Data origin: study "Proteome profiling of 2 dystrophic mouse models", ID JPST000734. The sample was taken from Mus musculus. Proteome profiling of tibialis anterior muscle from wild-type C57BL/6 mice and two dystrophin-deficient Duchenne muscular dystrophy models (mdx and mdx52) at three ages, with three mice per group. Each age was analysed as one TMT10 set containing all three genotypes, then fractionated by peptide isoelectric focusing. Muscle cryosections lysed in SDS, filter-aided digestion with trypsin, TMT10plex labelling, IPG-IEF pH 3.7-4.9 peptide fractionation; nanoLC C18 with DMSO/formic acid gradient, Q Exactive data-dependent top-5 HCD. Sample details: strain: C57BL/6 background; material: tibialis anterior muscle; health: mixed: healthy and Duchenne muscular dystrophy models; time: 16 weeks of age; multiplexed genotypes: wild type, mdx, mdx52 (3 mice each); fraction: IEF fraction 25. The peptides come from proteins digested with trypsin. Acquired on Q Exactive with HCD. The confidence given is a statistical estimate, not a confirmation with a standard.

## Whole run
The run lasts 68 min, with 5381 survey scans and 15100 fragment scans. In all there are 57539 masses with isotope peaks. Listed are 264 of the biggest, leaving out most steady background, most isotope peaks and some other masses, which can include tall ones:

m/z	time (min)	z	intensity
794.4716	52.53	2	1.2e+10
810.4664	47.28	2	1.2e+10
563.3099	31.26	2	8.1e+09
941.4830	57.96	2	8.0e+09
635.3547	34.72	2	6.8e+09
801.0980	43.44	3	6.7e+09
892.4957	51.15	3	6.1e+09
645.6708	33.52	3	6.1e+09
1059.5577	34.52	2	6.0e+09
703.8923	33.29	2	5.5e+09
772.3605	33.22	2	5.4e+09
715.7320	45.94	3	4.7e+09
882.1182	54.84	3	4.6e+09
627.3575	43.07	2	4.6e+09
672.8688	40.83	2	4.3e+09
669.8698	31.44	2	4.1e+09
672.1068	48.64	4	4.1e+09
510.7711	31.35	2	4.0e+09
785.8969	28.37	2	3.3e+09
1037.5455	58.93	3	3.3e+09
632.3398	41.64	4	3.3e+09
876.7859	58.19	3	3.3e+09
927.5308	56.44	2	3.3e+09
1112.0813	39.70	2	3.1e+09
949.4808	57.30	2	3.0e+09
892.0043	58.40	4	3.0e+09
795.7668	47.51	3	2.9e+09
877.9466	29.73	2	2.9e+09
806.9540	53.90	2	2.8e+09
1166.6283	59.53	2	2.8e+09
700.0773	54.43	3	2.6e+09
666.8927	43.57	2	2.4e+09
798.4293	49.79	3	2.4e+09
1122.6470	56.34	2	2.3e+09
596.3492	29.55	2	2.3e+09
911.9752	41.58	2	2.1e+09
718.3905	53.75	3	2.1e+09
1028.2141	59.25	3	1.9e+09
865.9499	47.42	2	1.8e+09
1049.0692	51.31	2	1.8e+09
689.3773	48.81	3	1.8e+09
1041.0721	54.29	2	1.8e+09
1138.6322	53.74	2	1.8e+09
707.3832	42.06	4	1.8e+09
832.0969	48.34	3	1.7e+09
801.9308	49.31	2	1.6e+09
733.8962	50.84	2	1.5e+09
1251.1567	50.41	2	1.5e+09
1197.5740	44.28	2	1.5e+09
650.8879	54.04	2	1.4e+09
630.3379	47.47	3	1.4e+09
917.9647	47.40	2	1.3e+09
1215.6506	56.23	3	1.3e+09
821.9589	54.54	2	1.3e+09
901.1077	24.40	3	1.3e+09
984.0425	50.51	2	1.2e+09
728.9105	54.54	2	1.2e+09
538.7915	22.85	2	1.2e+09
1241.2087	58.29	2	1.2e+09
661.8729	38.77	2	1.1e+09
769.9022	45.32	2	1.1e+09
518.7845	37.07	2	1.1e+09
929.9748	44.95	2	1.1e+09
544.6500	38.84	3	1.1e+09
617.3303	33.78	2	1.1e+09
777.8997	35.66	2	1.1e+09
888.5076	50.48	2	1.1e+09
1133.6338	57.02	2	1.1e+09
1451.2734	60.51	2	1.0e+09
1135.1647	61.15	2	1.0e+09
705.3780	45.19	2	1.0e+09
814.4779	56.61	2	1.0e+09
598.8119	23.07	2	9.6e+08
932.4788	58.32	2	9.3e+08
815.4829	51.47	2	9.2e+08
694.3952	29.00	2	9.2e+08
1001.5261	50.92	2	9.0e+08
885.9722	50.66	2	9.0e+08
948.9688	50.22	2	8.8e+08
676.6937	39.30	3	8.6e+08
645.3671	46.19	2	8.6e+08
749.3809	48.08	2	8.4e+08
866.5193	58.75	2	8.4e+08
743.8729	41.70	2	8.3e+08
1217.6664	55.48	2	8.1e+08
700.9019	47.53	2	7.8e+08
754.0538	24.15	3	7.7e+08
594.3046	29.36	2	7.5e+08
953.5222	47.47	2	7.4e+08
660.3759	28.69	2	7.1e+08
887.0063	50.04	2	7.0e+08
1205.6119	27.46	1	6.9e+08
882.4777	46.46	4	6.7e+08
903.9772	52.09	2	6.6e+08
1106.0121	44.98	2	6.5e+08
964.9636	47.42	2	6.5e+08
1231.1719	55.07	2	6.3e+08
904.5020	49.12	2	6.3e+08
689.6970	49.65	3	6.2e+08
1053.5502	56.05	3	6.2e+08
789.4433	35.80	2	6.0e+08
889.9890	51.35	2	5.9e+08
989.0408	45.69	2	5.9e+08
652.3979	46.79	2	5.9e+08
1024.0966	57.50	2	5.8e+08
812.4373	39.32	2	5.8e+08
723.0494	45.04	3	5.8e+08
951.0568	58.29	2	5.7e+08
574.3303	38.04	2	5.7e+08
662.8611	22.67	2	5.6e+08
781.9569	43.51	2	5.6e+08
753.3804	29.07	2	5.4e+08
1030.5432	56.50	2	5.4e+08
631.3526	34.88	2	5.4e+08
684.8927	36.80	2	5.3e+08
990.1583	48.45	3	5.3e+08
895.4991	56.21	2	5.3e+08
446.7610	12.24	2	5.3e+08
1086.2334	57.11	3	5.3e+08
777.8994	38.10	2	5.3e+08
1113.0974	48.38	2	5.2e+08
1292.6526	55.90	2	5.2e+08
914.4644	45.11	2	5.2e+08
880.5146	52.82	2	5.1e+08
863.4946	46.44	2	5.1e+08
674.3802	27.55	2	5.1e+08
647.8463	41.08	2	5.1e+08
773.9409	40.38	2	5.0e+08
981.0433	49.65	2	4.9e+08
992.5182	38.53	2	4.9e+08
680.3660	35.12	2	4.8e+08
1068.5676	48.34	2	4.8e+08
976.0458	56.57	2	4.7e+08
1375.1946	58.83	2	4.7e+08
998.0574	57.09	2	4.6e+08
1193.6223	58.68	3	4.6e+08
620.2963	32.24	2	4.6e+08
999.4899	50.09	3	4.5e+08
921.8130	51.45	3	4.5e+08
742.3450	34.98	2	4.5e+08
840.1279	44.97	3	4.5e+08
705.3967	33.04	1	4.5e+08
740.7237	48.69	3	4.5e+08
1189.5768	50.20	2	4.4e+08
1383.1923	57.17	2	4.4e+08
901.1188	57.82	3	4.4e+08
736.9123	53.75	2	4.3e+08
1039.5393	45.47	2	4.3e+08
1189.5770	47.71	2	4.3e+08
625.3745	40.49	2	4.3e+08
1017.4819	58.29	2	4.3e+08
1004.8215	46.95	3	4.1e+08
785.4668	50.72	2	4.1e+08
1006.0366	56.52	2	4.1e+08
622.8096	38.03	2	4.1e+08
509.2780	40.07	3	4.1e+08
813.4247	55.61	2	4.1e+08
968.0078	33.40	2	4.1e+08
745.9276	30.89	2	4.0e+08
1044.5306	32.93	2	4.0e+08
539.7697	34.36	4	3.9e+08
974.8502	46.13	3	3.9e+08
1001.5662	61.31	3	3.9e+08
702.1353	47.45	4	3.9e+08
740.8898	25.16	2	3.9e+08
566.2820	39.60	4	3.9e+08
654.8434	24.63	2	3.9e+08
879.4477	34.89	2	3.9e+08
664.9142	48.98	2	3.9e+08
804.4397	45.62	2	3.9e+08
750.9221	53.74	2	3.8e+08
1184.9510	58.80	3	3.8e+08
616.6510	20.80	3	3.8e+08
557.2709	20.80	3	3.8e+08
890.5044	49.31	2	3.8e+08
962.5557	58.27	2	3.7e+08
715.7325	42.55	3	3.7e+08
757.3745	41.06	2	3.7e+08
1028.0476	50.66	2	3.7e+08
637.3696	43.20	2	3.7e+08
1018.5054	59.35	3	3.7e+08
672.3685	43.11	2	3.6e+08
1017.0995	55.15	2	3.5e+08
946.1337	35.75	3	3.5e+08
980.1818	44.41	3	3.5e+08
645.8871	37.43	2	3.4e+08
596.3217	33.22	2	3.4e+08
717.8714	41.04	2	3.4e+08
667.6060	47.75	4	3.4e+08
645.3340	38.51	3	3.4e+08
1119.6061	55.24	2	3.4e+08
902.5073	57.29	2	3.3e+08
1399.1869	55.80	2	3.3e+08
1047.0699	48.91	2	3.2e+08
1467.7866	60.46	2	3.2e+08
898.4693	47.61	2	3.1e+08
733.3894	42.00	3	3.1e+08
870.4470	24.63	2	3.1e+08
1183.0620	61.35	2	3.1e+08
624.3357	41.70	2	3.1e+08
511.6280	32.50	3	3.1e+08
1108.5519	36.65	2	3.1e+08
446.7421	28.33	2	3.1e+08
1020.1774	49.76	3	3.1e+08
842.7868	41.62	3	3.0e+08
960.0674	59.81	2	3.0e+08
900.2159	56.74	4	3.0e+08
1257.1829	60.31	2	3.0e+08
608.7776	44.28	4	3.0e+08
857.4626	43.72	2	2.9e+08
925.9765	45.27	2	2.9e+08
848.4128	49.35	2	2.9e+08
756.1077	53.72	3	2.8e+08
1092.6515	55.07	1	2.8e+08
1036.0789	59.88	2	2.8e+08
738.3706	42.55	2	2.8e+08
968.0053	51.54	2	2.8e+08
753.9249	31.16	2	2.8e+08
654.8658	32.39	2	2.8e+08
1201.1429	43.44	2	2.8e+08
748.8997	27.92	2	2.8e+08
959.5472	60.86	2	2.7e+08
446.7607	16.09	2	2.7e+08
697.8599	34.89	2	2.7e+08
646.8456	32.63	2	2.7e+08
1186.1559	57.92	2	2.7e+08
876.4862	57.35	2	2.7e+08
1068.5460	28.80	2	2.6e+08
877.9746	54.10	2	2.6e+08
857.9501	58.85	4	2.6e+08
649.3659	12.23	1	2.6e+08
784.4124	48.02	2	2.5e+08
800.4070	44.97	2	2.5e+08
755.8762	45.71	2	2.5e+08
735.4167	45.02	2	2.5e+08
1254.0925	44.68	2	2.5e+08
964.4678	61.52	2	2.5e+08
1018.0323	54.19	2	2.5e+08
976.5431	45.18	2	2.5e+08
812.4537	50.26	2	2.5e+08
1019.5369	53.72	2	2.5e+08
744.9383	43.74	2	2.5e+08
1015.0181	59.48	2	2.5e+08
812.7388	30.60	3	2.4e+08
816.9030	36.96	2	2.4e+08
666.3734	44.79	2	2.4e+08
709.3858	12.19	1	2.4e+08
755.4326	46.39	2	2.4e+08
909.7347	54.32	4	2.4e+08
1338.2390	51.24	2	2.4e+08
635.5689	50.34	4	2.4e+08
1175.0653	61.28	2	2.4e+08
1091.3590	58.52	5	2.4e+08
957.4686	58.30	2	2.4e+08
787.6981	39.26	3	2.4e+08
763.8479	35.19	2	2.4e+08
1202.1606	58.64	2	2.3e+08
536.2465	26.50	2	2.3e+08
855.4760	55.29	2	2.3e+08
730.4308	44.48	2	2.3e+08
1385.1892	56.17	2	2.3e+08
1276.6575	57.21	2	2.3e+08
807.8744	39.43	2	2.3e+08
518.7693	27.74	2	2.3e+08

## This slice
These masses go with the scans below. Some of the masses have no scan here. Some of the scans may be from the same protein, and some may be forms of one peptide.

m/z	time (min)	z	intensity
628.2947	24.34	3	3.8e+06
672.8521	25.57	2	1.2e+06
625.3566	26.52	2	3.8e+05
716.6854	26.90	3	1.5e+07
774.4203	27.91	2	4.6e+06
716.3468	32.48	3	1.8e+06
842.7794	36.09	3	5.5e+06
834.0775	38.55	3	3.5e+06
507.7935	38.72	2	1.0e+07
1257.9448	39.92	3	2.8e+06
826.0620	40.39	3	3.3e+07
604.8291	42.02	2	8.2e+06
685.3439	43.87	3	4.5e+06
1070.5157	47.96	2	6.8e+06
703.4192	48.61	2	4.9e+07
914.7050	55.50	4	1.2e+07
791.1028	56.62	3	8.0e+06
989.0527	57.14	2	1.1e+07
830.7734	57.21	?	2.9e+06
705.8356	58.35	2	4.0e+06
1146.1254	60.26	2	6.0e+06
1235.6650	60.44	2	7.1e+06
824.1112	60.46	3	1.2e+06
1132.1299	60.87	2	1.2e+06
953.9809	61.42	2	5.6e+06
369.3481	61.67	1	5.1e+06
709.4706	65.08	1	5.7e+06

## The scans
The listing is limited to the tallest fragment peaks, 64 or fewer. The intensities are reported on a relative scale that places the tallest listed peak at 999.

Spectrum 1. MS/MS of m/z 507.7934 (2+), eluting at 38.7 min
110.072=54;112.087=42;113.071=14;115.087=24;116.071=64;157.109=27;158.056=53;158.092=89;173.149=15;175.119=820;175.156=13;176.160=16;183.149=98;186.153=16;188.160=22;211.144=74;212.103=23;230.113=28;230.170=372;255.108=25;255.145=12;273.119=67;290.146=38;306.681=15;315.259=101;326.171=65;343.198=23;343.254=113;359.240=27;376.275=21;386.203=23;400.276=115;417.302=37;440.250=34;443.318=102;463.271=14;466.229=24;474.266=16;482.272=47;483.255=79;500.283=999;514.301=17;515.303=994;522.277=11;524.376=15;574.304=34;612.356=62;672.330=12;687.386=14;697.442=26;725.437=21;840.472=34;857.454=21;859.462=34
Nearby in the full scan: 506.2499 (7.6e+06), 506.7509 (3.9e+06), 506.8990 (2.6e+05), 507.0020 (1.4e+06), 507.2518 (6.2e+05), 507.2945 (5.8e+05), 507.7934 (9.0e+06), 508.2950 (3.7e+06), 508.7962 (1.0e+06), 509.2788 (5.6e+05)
Best candidate: (tmt)-IGDPLDR
Estimated confidence: 99%
Protein: Mitochondrial 10-formyltetrahydrofolate dehydrogenase (Aldh1l2, Q8K009)
Assigned peaks: 112.087 is imm. R-17, 157.109 is y1-18, 158.092 is y1-17, 175.119 is y1, 183.149 is PL-28 internal, 211.144 is PL internal, 230.170 is cleaved tag, 273.119 is y2-17, 290.146 is y2, 315.259 is a1, 326.171 is DPL internal, 343.254 is b1, 386.203 is y3-17, 400.276 is b2, 482.272 is y4-18, 483.255 is y4-17, 500.283 is y4, 515.303 is b3, 612.356 is b4, 672.330 is y6, 697.442 is a5, 725.437 is b5, 840.472 is b6

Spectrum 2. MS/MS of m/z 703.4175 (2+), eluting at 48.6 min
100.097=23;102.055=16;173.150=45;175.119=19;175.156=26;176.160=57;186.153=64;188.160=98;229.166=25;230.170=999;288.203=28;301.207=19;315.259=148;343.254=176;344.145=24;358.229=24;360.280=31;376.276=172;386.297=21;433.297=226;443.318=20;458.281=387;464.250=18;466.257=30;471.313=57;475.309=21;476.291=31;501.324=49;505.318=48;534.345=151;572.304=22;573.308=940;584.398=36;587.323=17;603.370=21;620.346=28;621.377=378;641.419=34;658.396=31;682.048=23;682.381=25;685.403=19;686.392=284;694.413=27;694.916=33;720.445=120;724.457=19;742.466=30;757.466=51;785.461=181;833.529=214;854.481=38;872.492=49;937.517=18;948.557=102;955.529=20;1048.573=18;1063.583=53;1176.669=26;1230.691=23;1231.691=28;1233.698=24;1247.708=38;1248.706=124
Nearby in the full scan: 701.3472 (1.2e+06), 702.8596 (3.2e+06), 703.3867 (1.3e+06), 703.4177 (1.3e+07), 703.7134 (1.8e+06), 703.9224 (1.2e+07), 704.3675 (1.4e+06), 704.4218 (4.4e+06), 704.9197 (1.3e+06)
Best candidate: (tmt)-LDDLVSTGK(tmt)
Estimated confidence: 99%
Protein: ATP-dependent RNA helicase DDX1 (Ddx1, Q91VR5)
Assigned peaks: 230.170 is cleaved tag, 315.259 is a1, 343.254 is b1, 344.145 is DDL internal, 376.276 is y1, 433.297 is y2, 458.281 is b2, 534.345 is y3, 573.308 is b3, 603.370 is y4-18, 621.377 is y4, 658.396 is a4, 686.392 is b4, 694.413 is p-18^2, 694.916 is p-18^2 isotope, 720.445 is y5, 757.466 is a5, 785.461 is b5, 833.529 is y6, 854.481 is b6-18, 872.492 is b6, 948.557 is y7, 955.529 is b7-18, 1063.583 is y8

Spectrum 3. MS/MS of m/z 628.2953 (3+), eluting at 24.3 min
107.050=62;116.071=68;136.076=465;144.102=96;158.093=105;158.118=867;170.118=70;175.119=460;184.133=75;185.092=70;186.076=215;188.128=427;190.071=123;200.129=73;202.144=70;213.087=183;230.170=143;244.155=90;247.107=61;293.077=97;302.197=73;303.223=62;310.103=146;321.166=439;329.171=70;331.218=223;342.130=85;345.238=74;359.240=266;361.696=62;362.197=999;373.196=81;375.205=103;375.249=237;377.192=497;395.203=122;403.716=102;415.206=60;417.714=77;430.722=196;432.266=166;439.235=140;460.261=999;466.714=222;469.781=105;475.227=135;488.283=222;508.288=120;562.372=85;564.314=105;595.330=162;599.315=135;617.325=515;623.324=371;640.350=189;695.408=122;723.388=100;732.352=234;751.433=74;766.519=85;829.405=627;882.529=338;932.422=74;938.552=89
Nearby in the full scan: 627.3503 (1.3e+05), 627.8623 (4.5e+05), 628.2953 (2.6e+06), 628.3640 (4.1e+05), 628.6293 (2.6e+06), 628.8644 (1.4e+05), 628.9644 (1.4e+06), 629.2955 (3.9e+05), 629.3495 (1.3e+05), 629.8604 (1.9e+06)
Best candidate: (tmt)-GTEYMQDPDEEALR
Estimated confidence: 90%
Protein: Isoform 2 of LIM domain-binding protein 3 (Ldb3, Q9JKS4-2) (or a close relative)
Assigned peaks: 136.076 is imm. Y, 158.093 is y1-17, 175.119 is y1, 230.170 is cleaved tag, 342.130 is PDE internal, 359.240 is y3, 415.206 is y7^2, 488.283 is y4, 599.315 is y5-18, 617.325 is y5, 732.352 is y6, 829.405 is y7

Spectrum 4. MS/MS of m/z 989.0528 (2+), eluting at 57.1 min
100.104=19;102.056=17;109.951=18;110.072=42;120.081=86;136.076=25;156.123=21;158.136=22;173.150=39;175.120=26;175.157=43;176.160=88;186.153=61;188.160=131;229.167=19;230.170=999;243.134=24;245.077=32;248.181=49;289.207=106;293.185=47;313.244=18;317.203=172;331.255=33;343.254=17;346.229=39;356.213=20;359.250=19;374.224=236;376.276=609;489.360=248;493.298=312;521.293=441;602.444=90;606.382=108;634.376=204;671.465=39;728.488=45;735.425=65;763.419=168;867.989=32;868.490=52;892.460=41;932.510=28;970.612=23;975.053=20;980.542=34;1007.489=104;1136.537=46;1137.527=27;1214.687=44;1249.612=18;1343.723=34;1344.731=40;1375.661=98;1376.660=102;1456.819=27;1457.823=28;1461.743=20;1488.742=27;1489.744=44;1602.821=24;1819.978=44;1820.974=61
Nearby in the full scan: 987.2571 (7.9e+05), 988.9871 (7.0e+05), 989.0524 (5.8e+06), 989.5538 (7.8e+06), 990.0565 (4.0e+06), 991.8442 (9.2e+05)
Best candidate: (tmt)-SGFIEEDELGS(-h2o)ILK(tmt)
Estimated confidence: 90%
Protein: Parvalbumin alpha (Pvalb, P32848)
Assigned peaks: 102.056 is imm. E, 120.081 is imm. F, 230.170 is cleaved tag, 243.134 is IE internal, 245.077 is ED internal, 289.207 is a1, 317.203 is b1, 346.229 is a2, 356.213 is b2-18, 359.250 is y1-17, 374.224 is b2, 376.276 is y1, 489.360 is y2, 493.298 is a3, 521.293 is b3, 602.444 is y3, 606.382 is a4, 634.376 is b4, 671.465 is y4, 728.488 is y5, 735.425 is a5, 763.419 is b5, 892.460 is b6, 970.612 is y7, 980.542 is p-17^2, 1007.489 is b7, 1136.537 is b8, 1214.687 is y9, 1249.612 is b9, 1343.723 is y10, 1344.731 is y10 isotope, 1375.661 is b11, 1376.660 is b11 isotope, 1456.819 is y11, 1457.823 is y11 isotope, 1488.742 is b12, 1489.744 is b12 isotope

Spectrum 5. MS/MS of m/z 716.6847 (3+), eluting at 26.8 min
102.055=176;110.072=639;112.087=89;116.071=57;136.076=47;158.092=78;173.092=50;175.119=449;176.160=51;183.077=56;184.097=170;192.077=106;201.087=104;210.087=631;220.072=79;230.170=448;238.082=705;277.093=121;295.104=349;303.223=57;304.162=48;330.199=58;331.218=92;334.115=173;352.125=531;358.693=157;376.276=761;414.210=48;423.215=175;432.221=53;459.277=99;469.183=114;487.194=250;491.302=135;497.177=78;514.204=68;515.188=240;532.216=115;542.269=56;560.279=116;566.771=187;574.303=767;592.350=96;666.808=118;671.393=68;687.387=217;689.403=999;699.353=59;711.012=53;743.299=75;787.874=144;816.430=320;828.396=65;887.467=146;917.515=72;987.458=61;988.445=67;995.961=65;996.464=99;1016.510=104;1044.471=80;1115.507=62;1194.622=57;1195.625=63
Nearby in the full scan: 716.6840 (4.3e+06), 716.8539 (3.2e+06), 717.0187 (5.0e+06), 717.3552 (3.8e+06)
Best candidate: (tmt)-TQDIEAEASEERQQER
Estimated confidence: 99%
Protein: Isoform 2 of Sarcalumenin (Srl, Q7TQ48-1)
Assigned peaks: 102.055 is imm. E, 112.087 is imm. R-17, 158.092 is y1-17, 175.119 is y1, 230.170 is cleaved tag, 303.223 is a1, 304.162 is y2, 331.218 is b1, 358.693 is y5^2, 414.210 is y3-18, 423.215 is y6^2, 432.221 is y3, 459.277 is b2, 542.269 is y4-18, 560.279 is y4, 566.771 is y9^2, 574.303 is b3, 666.808 is y11^2, 687.387 is b4, 699.353 is y5-17, 711.012 is p-17^3, 787.874 is y13^2, 816.430 is b5, 828.396 is y6-17, 887.467 is b6, 987.458 is b15^2, 1016.510 is b7, 1044.471 is y8-17, 1115.507 is y9-17

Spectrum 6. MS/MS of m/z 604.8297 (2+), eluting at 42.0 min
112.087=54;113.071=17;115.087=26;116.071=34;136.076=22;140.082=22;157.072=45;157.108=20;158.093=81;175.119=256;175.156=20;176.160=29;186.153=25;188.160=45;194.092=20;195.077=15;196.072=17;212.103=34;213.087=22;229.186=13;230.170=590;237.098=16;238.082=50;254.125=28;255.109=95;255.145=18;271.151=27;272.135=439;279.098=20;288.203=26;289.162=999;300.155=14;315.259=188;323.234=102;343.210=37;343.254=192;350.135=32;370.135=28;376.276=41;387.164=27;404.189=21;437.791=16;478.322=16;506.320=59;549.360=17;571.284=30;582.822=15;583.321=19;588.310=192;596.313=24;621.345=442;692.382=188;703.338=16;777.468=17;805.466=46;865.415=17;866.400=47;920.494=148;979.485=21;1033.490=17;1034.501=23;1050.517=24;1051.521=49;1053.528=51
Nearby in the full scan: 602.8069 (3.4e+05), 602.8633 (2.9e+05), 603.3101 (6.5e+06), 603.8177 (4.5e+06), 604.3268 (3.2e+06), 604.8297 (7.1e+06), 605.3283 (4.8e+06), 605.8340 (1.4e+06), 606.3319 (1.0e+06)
Best candidate: (tmt)-IYDALDNR
Estimated confidence: 99%
Protein: Cell division cycle protein 16 homolog (Cdc16, Q8R349)
Assigned peaks: 112.087 is imm. R-17, 136.076 is imm. Y, 157.108 is y1-18, 158.093 is y1-17, 175.119 is y1, 230.170 is cleaved tag, 271.151 is y2-18, 272.135 is y2-17, 279.098 is YD internal, 289.162 is y2, 300.155 is DAL internal, 315.259 is a1, 343.254 is b1, 350.135 is YDA internal, 387.164 is y3-17, 404.189 is y3, 478.322 is a2, 506.320 is b2, 571.284 is y5-17, 588.310 is y5, 596.313 is p-17^2, 621.345 is b3, 692.382 is b4, 703.338 is y6, 777.468 is a5, 805.466 is b5, 866.400 is y7, 920.494 is b6

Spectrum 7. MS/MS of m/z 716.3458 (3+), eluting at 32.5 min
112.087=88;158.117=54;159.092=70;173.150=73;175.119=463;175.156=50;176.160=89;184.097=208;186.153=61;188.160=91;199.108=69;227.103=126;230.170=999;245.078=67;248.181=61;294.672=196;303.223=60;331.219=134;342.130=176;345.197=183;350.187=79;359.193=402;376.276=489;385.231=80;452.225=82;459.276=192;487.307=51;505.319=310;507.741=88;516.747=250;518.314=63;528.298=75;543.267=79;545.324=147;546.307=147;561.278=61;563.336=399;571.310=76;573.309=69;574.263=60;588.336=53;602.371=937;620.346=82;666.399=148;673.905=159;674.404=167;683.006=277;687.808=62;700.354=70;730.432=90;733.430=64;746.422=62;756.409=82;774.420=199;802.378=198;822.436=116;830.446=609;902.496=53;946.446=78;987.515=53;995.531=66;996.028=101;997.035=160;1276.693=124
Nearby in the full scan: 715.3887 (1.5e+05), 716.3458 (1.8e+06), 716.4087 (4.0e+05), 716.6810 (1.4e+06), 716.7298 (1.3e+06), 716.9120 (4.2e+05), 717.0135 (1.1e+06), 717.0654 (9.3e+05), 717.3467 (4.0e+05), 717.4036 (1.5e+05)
Best candidate: (tmt)-TQSK(succ)PEDEADEWARR
Estimated confidence: 90%
Protein: Isoform 2 of LIM domain-binding protein 3 (Ldb3, Q9JKS4-2) (or a close relative)
Assigned peaks: 112.087 is imm. R-17, 159.092 is imm. W, 175.119 is y1, 230.170 is cleaved tag, 294.672 is y4^2, 303.223 is a1, 331.219 is b1, 342.130 is PED internal, 350.187 is y5-18^2, 359.193 is y5^2, 385.231 is y3-17, 452.225 is y7^2, 459.276 is b2, 507.741 is y8-18^2, 516.747 is y8^2, 518.314 is a3, 528.298 is b3-18, 543.267 is EWAR internal, 546.307 is b3, 571.310 is y4-17, 574.263 is y9^2, 588.336 is y4, 700.354 is y5-17, 746.422 is a4, 756.409 is b4-18, 774.420 is b4

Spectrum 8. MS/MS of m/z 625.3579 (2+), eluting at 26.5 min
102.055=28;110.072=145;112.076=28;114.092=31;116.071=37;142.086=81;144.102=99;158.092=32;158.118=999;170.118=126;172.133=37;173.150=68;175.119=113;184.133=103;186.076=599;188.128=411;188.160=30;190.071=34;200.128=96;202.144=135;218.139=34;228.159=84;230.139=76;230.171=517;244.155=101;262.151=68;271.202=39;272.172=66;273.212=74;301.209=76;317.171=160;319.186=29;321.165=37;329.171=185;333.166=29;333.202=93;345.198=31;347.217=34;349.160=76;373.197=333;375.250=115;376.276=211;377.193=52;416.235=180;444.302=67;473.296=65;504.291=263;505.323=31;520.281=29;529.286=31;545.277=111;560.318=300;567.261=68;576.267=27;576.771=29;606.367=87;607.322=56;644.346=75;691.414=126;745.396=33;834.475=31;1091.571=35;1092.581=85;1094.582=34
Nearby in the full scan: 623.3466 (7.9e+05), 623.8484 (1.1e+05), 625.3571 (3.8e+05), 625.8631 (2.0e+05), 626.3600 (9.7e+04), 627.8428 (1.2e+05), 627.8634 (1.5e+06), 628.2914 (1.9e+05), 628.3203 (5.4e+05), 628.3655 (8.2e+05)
Best candidate: (tmt)-ADEVTEK(tmt)
Estimated confidence: 90%
Protein: Caveolin-1 (Cav1, P49817)
Assigned peaks: 102.055 is imm. E, 230.171 is cleaved tag, 273.212 is a1, 301.209 is b1, 376.276 is y1, 416.235 is b2, 505.323 is y2, 545.277 is b3, 606.367 is y3, 644.346 is b4, 745.396 is b5, 834.475 is y5

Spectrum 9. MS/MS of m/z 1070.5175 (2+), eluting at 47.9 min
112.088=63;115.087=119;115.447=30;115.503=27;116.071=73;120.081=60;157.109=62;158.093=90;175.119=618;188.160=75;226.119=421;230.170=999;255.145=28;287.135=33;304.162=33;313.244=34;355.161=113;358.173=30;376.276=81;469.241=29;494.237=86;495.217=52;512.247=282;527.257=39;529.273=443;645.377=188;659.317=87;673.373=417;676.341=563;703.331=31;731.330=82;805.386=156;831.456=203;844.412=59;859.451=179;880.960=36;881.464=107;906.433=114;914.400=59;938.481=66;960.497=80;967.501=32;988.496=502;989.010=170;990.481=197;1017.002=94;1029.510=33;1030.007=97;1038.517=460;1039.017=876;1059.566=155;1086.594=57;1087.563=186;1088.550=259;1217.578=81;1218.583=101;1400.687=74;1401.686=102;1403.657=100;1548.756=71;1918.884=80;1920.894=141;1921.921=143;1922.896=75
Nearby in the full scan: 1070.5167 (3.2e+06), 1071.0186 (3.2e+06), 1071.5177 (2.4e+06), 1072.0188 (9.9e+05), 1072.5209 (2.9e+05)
Best candidate: (tmt)-TNK(succ)WEVM(ox)TEFPQER
Estimated confidence: 90%
Protein: Kelch-like protein 41 (Klhl41, A2AUC9)
Assigned peaks: 112.088 is imm. R-17, 120.081 is imm. F, 157.109 is y1-18, 158.093 is y1-17, 175.119 is y1, 230.170 is cleaved tag, 287.135 is y2-17, 304.162 is y2, 355.161 is PQE internal, 512.247 is y4-17, 529.273 is y4, 645.377 is a3, 659.317 is y5-17, 673.373 is b3, 676.341 is y5, 805.386 is y6, 831.456 is a4, 859.451 is b4, 906.433 is y7, 960.497 is a5, 988.496 is b5, 1038.517 is p-64^2, 1039.017 is p-64^2 isotope, 1059.566 is a6, 1087.563 is b6, 1217.578 is b7-17, 1218.583 is b7-17 isotope, 1400.687 is b9-64, 1401.686 is b9-64 isotope, 1403.657 is y11-64

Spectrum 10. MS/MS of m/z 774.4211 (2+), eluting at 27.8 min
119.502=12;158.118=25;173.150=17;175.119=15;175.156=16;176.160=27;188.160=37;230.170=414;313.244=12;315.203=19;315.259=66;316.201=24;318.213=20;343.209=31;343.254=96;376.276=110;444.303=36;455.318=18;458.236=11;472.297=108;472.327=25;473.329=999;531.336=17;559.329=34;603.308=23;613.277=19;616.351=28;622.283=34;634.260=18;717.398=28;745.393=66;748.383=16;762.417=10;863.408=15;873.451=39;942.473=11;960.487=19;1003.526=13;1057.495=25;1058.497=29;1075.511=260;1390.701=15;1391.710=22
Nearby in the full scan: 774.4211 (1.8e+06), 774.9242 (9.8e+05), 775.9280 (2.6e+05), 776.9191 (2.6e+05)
Best candidate: (tmt)-LESGEQSDPK(tmt)
Estimated confidence: 99%
Protein: Treacle protein (Tcof1, O08784)
Assigned peaks: 230.170 is cleaved tag, 315.259 is a1, 343.254 is b1, 376.276 is y1, 444.303 is a2, 455.318 is y2-18, 458.236 is y6-17^2, 472.297 is b2, 473.329 is y2, 531.336 is a3, 559.329 is b3, 616.351 is b4, 717.398 is a5, 745.393 is b5, 873.451 is b6, 942.473 is b7-18, 960.487 is b7, 1057.495 is b8-18, 1058.497 is b8-18 isotope, 1075.511 is b8

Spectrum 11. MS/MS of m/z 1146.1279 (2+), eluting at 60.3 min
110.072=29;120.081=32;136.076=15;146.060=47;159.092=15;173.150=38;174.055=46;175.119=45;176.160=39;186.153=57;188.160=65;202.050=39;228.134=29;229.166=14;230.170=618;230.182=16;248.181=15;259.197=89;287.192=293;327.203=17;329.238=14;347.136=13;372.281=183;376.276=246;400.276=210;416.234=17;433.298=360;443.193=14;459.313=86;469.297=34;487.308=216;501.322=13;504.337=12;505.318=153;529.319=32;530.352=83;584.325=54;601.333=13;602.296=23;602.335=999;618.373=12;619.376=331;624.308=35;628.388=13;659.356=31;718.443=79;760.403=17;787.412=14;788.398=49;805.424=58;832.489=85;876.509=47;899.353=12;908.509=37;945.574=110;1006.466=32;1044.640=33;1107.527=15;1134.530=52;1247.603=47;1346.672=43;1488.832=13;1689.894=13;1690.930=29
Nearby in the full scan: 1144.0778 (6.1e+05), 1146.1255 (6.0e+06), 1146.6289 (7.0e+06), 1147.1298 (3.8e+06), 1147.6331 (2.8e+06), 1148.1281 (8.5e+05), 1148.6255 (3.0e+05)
Best candidate: (tmt)-GLSDGEW(diox)QLVLNVWGK(tmt)
Estimated confidence: 90%
Protein: Myoglobin (Mb, P04247)
Assigned peaks: 159.092 is imm. W, 228.134 is LN internal, 230.170 is cleaved tag, 259.197 is a1, 287.192 is b1, 327.203 is VLN internal, 347.136 is W(diox)Q internal, 372.281 is a2, 376.276 is y1, 400.276 is b2, 433.298 is y2, 459.313 is a3, 469.297 is b3-18, 487.308 is b3, 584.325 is b4-18, 602.335 is b4, 619.376 is y3, 659.356 is b5, 718.443 is y4, 760.403 is a6, 788.398 is b6, 832.489 is y5, 945.574 is y6, 1006.466 is b7, 1044.640 is y7, 1134.530 is b8, 1247.603 is b9, 1346.672 is b10

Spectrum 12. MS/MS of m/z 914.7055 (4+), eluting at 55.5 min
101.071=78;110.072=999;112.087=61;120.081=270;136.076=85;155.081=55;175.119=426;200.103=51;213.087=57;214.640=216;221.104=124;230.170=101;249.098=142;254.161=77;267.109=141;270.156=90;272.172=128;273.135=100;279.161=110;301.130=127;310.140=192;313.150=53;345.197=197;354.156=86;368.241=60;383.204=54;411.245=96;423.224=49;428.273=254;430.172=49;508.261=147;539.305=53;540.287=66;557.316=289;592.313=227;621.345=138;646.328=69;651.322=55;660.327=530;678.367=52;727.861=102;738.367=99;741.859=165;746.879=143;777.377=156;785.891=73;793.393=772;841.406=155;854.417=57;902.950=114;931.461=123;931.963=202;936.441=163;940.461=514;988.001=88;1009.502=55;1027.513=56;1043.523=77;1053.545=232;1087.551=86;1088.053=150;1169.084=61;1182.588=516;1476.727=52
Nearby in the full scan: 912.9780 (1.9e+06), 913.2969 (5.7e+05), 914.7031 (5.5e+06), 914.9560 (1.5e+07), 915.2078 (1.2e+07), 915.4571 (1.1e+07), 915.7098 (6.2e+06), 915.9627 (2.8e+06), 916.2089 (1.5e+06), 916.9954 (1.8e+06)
Best candidate: (tmt)-DYLGDFIEHYAQLGPSQPPDLAQAQDEPRR
Estimated confidence: 99%
Protein: Transcriptional activator protein Pur-alpha (Pura, P42669)
Assigned peaks: 101.071 is imm. Q, 110.072 is imm. H, 112.087 is imm. R-17, 120.081 is imm. F, 136.076 is imm. Y, 155.081 is GP internal, 175.119 is y1, 200.103 is AQ internal, 213.087 is PD internal, 214.640 is y3^2, 230.170 is cleaved tag, 249.098 is EH-18 internal, 254.161 is PR internal, 267.109 is EH internal, 270.156 is y4-18^2, 273.135 is HY-28 internal, 279.161 is y4^2, 301.130 is HY internal, 310.140 is PPD internal, 313.150 is PSQ internal, 345.197 is b1, 383.204 is EPR internal, 411.245 is y3-17, 423.224 is PPDL internal, 428.273 is y3, 430.172 is EHY internal, 508.261 is b2, 539.305 is y4-18, 540.287 is y4-17, 557.316 is y4, 592.313 is y10^2, 621.345 is b3, 651.322 is b9-18^2, 660.327 is b9^2, 678.367 is b4, 738.367 is y13-17^2, 741.859 is b10^2, 746.879 is y13^2, 777.377 is b11^2, 793.393 is b5, 841.406 is b12^2, 854.417 is y15^2, 902.950 is y16^2, 931.461 is y17^2, 931.963 is y17^2 isotope, 940.461 is b6, 988.001 is y18^2, 1009.502 is b16-18^2, 1043.523 is y19-17^2, 1053.545 is b7, 1087.551 is y20^2, 1088.053 is y20^2 isotope, 1169.084 is y21^2, 1182.588 is b8

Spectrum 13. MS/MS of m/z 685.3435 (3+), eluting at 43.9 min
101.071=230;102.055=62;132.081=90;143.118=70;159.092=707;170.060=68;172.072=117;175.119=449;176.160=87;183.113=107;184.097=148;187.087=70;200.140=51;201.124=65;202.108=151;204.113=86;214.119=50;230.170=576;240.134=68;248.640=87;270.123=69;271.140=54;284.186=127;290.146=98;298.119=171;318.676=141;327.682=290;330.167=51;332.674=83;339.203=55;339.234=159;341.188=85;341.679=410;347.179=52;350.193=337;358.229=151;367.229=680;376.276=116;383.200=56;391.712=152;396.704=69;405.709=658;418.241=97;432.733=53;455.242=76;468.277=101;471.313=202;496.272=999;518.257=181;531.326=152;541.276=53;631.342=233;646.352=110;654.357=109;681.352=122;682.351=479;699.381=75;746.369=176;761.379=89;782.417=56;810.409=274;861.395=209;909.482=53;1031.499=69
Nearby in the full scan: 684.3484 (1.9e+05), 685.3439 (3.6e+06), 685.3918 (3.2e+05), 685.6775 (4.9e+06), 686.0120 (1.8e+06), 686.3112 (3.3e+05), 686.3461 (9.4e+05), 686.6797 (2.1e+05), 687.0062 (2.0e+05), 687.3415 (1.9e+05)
Best candidate: (tmt)-HEWQVNGLDDIK(succ)DR
Estimated confidence: 85%
Other contenders: other (confidence 15%)
Protein: Cofilin-2 (Cfl2, P45591)
Assigned peaks: 101.071 is imm. Q, 102.055 is imm. E, 159.092 is imm. W, 172.072 is NG internal, 175.119 is y1, 214.119 is VN internal, 230.170 is cleaved tag, 248.640 is b2^2, 271.140 is VNG internal, 290.146 is y2, 332.674 is b3-18^2, 339.234 is a1, 341.679 is b3^2, 367.229 is b1, 396.704 is b4-18^2, 405.709 is b4^2, 455.242 is b5^2, 468.277 is a2, 496.272 is b2, 518.257 is y3, 631.342 is y4, 654.357 is a3, 682.351 is b3, 746.369 is y5, 782.417 is a4, 810.409 is b4, 861.395 is y6, 909.482 is b5, 1031.499 is y8

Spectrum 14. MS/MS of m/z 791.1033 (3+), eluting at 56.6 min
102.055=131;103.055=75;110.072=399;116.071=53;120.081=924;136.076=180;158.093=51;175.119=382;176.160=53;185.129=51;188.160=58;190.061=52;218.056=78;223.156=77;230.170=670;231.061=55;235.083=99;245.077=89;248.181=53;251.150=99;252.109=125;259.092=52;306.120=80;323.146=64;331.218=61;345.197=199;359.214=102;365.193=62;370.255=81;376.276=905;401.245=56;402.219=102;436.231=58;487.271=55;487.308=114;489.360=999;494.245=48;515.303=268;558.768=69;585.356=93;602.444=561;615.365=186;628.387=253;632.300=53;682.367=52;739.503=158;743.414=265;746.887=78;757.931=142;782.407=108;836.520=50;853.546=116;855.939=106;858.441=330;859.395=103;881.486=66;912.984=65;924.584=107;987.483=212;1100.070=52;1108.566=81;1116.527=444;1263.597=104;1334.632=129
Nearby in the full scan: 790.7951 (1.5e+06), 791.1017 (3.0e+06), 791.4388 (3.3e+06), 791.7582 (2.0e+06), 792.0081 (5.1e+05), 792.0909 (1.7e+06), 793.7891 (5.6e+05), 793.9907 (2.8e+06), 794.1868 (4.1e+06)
Best candidate: (tmt)-DGLLDDEEFALANHLIK(tmt)
Estimated confidence: 99%
Protein: EH domain-containing protein 1 (Ehd1, Q9WVK4)
Assigned peaks: 102.055 is imm. E, 110.072 is imm. H, 120.081 is imm. F, 185.129 is AL internal, 223.156 is HL-28 internal, 230.170 is cleaved tag, 231.061 is DD internal, 245.077 is DE internal, 251.150 is HL internal, 252.109 is NH internal, 259.092 is EE internal, 323.146 is ANH internal, 345.197 is b1, 365.193 is NHL internal, 370.255 is y4^2, 376.276 is y1, 402.219 is b2, 436.231 is LANH internal, 487.308 is a3, 489.360 is y2, 515.303 is b3, 602.444 is y3, 628.387 is b4, 739.503 is y4, 743.414 is b5, 836.520 is y5-17, 853.546 is y5, 858.441 is b6, 924.584 is y6, 987.483 is b7, 1116.527 is b8, 1263.597 is b9, 1334.632 is b10

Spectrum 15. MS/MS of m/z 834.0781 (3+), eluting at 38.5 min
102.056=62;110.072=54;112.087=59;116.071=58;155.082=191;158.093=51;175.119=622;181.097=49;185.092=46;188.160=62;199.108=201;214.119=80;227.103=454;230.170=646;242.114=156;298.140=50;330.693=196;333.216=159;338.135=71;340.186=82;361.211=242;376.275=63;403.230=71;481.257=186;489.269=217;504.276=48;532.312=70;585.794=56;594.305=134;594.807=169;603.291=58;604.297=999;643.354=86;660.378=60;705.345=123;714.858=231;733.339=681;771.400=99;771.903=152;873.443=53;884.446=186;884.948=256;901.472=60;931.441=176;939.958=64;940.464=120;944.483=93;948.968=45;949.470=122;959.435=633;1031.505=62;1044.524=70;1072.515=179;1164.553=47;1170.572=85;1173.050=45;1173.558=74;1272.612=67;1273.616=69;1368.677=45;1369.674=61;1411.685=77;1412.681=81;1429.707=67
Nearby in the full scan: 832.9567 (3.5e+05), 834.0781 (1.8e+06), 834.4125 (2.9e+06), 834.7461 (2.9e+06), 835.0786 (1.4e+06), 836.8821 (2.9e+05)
Best candidate: (tmt)-MQDEPELPGSPEATETRVER
Estimated confidence: 99%
Protein: Junctional sarcoplasmic reticulum protein 1 (Jsrp1, Q3MI48)
Assigned peaks: 102.056 is imm. E, 112.087 is imm. R-17, 155.082 is PG internal, 158.093 is y1-17, 175.119 is y1, 185.092 is SP internal, 199.108 is EP-28 internal, 227.103 is EP internal, 230.170 is cleaved tag, 242.114 is PGS internal, 298.140 is PEA internal, 330.693 is y5^2, 333.216 is a1, 340.186 is PEL internal, 361.211 is b1, 403.230 is y3, 481.257 is y8^2, 489.269 is b2, 585.794 is y10-17^2, 594.305 is y10^2, 594.807 is y10^2 isotope, 604.297 is b3, 643.354 is y5-17, 660.378 is y5, 705.345 is a4, 714.858 is y13^2, 733.339 is b4, 771.400 is y14^2, 771.903 is y14^2 isotope, 873.443 is y7-17, 884.446 is y16^2, 884.948 is y16^2 isotope, 931.441 is a6, 939.958 is y17-18^2, 940.464 is y17-17^2, 944.483 is y8-17, 948.968 is y17^2, 959.435 is b6, 1044.524 is a7, 1072.515 is b7, 1170.572 is y10-17, 1411.685 is y13-17, 1412.681 is y13-17 isotope

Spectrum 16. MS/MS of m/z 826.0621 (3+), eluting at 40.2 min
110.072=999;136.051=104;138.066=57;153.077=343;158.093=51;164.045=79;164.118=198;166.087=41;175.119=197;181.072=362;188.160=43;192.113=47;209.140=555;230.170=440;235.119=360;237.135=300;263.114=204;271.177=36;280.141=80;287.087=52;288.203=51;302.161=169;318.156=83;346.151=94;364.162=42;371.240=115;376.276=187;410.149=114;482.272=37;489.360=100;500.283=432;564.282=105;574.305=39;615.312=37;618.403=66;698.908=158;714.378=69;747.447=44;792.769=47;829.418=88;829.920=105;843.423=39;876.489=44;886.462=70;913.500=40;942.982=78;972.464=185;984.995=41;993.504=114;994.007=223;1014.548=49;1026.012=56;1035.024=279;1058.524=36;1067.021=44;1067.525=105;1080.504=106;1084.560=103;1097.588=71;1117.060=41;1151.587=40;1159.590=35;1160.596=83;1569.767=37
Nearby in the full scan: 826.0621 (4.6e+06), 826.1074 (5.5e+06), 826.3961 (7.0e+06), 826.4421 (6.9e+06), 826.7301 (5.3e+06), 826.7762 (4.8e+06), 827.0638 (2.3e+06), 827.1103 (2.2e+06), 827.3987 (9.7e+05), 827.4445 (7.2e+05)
Best candidate: unidentified

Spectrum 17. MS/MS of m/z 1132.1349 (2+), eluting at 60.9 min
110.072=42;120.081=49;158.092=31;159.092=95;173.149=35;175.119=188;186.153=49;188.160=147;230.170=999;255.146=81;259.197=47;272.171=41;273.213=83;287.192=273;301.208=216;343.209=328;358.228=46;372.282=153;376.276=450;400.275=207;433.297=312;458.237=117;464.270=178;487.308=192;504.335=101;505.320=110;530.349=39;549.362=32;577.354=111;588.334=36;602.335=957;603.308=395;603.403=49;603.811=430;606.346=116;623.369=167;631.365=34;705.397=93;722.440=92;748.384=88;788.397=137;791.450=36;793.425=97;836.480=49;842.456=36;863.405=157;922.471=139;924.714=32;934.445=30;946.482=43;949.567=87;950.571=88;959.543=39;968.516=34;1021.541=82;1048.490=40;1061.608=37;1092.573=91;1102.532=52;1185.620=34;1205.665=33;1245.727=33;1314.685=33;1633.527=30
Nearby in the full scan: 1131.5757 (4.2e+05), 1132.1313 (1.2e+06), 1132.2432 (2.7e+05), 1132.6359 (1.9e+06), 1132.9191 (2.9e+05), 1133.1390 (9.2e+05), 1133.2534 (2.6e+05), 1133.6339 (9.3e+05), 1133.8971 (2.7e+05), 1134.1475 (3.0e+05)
Compared with scan 11, the neutral mass is about 27.99 Da lighter. Recurring here: scan 11's b1, b2, b3, b4, b6, y1 and y2.
Best candidate: (tmt)-GLSDGEWQLVLNVW(kyn)GK(tmt)
Estimated confidence: 90%
Protein: Myoglobin (Mb, P04247)
Assigned peaks: 159.092 is imm. W, 230.170 is cleaved tag, 259.197 is a1, 287.192 is b1, 372.282 is a2, 376.276 is y1, 400.275 is b2, 433.297 is y2, 487.308 is b3, 602.335 is b4, 606.346 is y3-17, 623.369 is y3, 722.440 is y4, 788.397 is b6, 836.480 is y5, 949.567 is y6, 950.571 is y6 isotope, 1102.532 is b8, 1314.685 is b10

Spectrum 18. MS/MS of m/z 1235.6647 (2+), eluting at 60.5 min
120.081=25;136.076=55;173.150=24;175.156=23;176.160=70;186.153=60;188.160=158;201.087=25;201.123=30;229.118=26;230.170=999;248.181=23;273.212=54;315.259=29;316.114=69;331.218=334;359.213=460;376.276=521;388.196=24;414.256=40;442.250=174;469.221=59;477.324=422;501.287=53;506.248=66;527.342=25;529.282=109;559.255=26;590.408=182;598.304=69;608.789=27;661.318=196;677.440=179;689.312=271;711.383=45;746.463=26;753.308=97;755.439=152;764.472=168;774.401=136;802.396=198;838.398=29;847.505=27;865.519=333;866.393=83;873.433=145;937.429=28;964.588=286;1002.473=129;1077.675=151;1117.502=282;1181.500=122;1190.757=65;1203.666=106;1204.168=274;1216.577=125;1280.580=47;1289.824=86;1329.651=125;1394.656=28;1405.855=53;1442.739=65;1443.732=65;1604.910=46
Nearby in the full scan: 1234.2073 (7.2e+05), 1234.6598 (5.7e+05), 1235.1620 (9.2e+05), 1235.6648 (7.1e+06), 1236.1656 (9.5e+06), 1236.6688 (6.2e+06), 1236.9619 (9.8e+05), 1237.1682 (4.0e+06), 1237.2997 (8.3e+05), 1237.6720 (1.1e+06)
Best candidate: (tmt)-EM(ox)SC(cam)IAEDVIIVTSSLTK(tmt)
Estimated confidence: 99%
Protein: Coatomer subunit gamma-1 (Copg1, Q9QZE5)
Assigned peaks: 201.087 is AE internal, 201.123 is VT internal, 230.170 is cleaved tag, 316.114 is AED internal, 331.218 is a1, 359.213 is b1, 376.276 is y1, 442.250 is b2-64, 477.324 is y2, 506.248 is b2, 529.282 is b3-64, 590.408 is y3, 677.440 is y4, 689.312 is b4-64, 746.463 is y5-18, 753.308 is b4, 764.472 is y5, 802.396 is b5-64, 838.398 is a5, 847.505 is y6-18, 865.519 is y6, 866.393 is b5, 873.433 is b6-64, 937.429 is b6, 964.588 is y7, 1002.473 is b7-64, 1077.675 is y8, 1117.502 is b8-64, 1181.500 is b8, 1190.757 is y9, 1203.666 is p-64^2, 1204.168 is p-64^2 isotope, 1216.577 is b9-64, 1280.580 is b9, 1289.824 is y10, 1329.651 is b10-64, 1442.739 is b11-64, 1443.732 is b11-64 isotope

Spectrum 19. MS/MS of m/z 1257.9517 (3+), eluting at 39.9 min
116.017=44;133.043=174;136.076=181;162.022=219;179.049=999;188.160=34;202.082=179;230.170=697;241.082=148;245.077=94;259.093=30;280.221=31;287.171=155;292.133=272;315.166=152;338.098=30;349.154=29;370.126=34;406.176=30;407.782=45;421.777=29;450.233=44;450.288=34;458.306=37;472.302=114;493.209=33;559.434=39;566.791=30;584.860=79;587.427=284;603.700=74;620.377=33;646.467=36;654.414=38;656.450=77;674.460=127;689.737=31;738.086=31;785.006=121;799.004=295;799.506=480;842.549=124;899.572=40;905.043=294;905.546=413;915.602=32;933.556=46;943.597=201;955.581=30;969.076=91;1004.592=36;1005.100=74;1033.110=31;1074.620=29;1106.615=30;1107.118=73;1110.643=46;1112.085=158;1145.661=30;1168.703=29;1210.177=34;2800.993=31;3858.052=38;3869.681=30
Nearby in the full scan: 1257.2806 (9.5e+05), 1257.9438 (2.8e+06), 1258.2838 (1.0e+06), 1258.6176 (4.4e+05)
Best candidate: (tmt)-K(tmt)SPATPQAK(tmt)PDGAAGM(ox)AAEEEEDEYSGGLC(cam) via the M+2 peak
Estimated confidence: 99%
Protein: Gamma-soluble NSF attachment protein (Napg, Q9CWZ7)
Assigned peaks: 133.043 is imm. C(cam), 136.076 is imm. Y, 179.049 is y1, 202.082 is SGG internal, 230.170 is cleaved tag, 241.082 is EE-18 internal, 245.077 is ED internal, 259.093 is EE internal, 292.133 is y2, 315.166 is SGGL internal, 349.154 is y3, 406.176 is y4, 421.777 is b4^2, 472.302 is b5^2, 493.209 is y5, 559.434 is a1, 584.860 is b7^2, 587.427 is b1, 620.377 is b8^2, 646.467 is a2, 654.414 is PQAK(tmt) internal, 656.450 is b2-18, 674.460 is b2, 799.004 is b9^2, 799.506 is b9^2 isotope, 842.549 is b4, 905.043 is b11^2, 905.546 is b11^2 isotope, 915.602 is a5, 933.556 is b12^2, 943.597 is b5, 969.076 is b13^2, 1004.592 is b14^2, 1005.100 is b14^2 isotope, 1033.110 is b15^2, 1106.615 is b16^2, 1107.118 is b16^2 isotope, 1168.703 is b7

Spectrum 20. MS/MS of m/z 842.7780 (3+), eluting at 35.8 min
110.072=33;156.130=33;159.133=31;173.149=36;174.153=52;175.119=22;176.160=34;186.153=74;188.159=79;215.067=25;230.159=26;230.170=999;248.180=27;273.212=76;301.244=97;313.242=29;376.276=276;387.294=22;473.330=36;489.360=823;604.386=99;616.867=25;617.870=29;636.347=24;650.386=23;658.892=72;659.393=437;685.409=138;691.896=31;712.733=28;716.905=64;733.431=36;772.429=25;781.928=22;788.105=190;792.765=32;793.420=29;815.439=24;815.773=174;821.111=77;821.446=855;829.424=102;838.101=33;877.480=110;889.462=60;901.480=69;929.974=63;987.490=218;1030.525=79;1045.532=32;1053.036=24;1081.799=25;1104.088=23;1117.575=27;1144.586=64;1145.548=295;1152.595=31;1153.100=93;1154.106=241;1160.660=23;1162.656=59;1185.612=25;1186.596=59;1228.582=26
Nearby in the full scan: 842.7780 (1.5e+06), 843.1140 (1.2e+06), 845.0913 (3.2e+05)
Best candidate: (tmt)-NLK(succ)SEEDM(ox)K(tmt)GSEDLK(tmt)
Estimated confidence: 90%
Protein: Myoglobin (Mb, P04247)
Assigned peaks: 230.170 is cleaved tag, 376.276 is y1, 489.360 is y2, 604.386 is y3, 617.870 is y7^2, 685.409 is b3, 733.431 is y4, 772.429 is b4, 821.446 is p-64^3, 877.480 is y6, 901.480 is b5, 1030.525 is b6, 1145.548 is b7, 1228.582 is b8-64

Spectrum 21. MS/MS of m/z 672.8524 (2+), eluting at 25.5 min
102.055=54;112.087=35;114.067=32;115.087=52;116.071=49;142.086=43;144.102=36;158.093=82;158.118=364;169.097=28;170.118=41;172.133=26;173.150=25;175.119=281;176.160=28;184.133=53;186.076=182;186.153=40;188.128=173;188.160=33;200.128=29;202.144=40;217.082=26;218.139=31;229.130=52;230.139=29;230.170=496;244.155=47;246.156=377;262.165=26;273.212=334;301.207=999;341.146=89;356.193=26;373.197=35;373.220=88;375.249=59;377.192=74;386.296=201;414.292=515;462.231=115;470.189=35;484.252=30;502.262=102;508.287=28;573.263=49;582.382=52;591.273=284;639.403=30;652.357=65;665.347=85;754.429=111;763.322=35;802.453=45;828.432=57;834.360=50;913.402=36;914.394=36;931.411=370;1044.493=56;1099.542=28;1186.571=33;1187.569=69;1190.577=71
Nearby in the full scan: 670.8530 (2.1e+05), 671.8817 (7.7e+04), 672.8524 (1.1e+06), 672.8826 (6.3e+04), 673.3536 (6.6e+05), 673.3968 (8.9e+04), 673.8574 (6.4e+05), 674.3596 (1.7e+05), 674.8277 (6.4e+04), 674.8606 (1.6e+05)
Best candidate: (tmt)-AIPAGDESEAR
Estimated confidence: 99%
Protein: Isoform 2 of Sarcalumenin (Srl, Q7TQ48-1)
Assigned peaks: 102.055 is imm. E, 112.087 is imm. R-17, 158.093 is y1-17, 169.097 is PA internal, 175.119 is y1, 217.082 is ES internal, 229.130 is y2-17, 230.170 is cleaved tag, 246.156 is y2, 273.212 is a1, 301.207 is b1, 341.146 is PAGD internal, 386.296 is a2, 414.292 is b2, 462.231 is y4, 470.189 is PAGDE internal, 573.263 is y5-18, 582.382 is b4, 591.273 is y5, 639.403 is b5, 754.429 is b6, 763.322 is y7, 834.360 is y8, 913.402 is y9-18, 931.411 is y9, 1044.493 is y10, 1099.542 is b9

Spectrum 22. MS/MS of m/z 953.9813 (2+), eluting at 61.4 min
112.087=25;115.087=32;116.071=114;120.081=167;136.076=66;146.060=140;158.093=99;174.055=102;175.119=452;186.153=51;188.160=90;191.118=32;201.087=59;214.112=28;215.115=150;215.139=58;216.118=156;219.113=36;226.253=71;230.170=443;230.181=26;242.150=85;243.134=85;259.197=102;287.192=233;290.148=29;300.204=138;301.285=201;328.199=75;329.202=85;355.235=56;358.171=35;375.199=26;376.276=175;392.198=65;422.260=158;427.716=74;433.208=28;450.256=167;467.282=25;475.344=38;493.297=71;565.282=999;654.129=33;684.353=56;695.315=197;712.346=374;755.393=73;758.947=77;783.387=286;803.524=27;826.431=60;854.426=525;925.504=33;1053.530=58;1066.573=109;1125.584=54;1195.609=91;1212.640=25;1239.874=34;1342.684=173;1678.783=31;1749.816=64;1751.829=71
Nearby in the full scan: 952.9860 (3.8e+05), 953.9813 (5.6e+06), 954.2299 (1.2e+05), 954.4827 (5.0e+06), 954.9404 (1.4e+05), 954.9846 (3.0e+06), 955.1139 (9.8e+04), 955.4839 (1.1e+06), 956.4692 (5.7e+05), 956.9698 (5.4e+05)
Best candidate: (tmt)-GYDFAAVLEW(kyn)FAER
Estimated confidence: 85%
Other contenders: other (confidence 15%)
Protein: EH domain-containing protein 1 (Ehd1, Q9WVK4) (or a close relative)
Assigned peaks: 112.087 is imm. R-17, 120.081 is imm. F, 136.076 is imm. Y, 158.093 is y1-17, 175.119 is y1, 191.118 is FA-28 internal, 201.087 is AE internal, 215.139 is LE-28 internal, 219.113 is FA internal, 230.170 is cleaved tag, 242.150 is AAV internal, 243.134 is LE internal, 259.197 is a1, 287.192 is b1, 290.148 is FAA internal, 355.235 is AAVL internal, 358.171 is y3-17, 375.199 is y3, 422.260 is a2, 433.208 is LEW(kyn) internal, 450.256 is b2, 565.282 is b3, 684.353 is a4, 695.315 is y5-17, 712.346 is b4, 755.393 is a5, 783.387 is b5, 826.431 is a6, 854.426 is b6, 1053.530 is y8, 1066.573 is b8, 1195.609 is b9, 1342.684 is y11

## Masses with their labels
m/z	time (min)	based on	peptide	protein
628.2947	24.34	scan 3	(tmt)-GTEYMQDPDEEALR	Ldb3 (or a close relative)
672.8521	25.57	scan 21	(tmt)-AIPAGDESEAR	Srl
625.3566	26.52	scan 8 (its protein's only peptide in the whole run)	(tmt)-ADEVTEK(tmt)	Cav1 (rests on one peptide)
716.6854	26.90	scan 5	(tmt)-TQDIEAEASEERQQER	Srl
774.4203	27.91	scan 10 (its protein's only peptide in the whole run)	(tmt)-LESGEQSDPK(tmt)	Tcof1 (rests on one peptide)
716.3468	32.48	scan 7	(tmt)-TQSK(succ)PEDEADEWARR	Ldb3 (or a close relative)
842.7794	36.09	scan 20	(tmt)-NLK(succ)SEEDM(ox)K(tmt)GSEDLK(tmt)	Mb
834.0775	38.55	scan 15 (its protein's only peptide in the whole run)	(tmt)-MQDEPELPGSPEATETRVER	Jsrp1 (rests on one peptide)
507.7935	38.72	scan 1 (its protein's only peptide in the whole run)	(tmt)-IGDPLDR	Aldh1l2 (rests on one peptide)
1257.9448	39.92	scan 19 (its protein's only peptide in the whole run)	(tmt)-K(tmt)SPATPQAK(tmt)PDGAAGM(ox)AAEEEEDEYSGGLC(cam) via the M+2 peak	Napg (rests on one peptide)
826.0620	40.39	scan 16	not assigned	-
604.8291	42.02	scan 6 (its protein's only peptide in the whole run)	(tmt)-IYDALDNR	Cdc16 (rests on one peptide)
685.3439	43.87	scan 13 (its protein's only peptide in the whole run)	(tmt)-HEWQVNGLDDIK(succ)DR	Cfl2 (rests on one peptide)
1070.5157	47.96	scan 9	(tmt)-TNK(succ)WEVM(ox)TEFPQER	Klhl41
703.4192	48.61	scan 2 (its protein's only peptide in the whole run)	(tmt)-LDDLVSTGK(tmt)	Ddx1 (rests on one peptide)
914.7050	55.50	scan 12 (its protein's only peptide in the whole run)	(tmt)-DYLGDFIEHYAQLGPSQPPDLAQAQDEPRR	Pura (rests on one peptide)
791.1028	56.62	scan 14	(tmt)-DGLLDDEEFALANHLIK(tmt)	Ehd1
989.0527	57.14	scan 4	(tmt)-SGFIEEDELGS(-h2o)ILK(tmt)	Pvalb
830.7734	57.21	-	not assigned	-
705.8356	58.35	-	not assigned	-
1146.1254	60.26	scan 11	(tmt)-GLSDGEW(diox)QLVLNVWGK(tmt)	Mb
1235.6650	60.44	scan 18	(tmt)-EM(ox)SC(cam)IAEDVIIVTSSLTK(tmt)	Copg1
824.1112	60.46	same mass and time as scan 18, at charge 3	(tmt)-EM(ox)SC(cam)IAEDVIIVTSSLTK(tmt)	Copg1
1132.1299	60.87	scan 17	(tmt)-GLSDGEWQLVLNVW(kyn)GK(tmt)	Mb
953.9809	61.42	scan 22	(tmt)-GYDFAAVLEW(kyn)FAER	Ehd1 (or a close relative)
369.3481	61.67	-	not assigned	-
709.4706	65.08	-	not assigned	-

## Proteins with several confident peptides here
- Scans 3 and 7: 2 peptides of Isoform 2 of LIM domain-binding protein 3 (Ldb3, Q9JKS4-2). These scans cover residues 210-224 and 241-254 of its 684 residues. Each could also come from a close relative.
- Scans 5 and 21: 2 peptides of Isoform 2 of Sarcalumenin (Srl, Q7TQ48-1). These scans cover residues 237-247 and 434-449 of its 910 residues.
- Scans 11, 17 and 20: 2 peptides of Myoglobin (Mb, P04247). These scans cover residues 2-17 and 49-63 of its 154 residues.
- Scans 14 and 22: 2 peptides of EH domain-containing protein 1 (Ehd1, Q9WVK4). These scans cover residues 168-181 and 493-509 of its 534 residues. 1 of the peptides could also come from a close relative.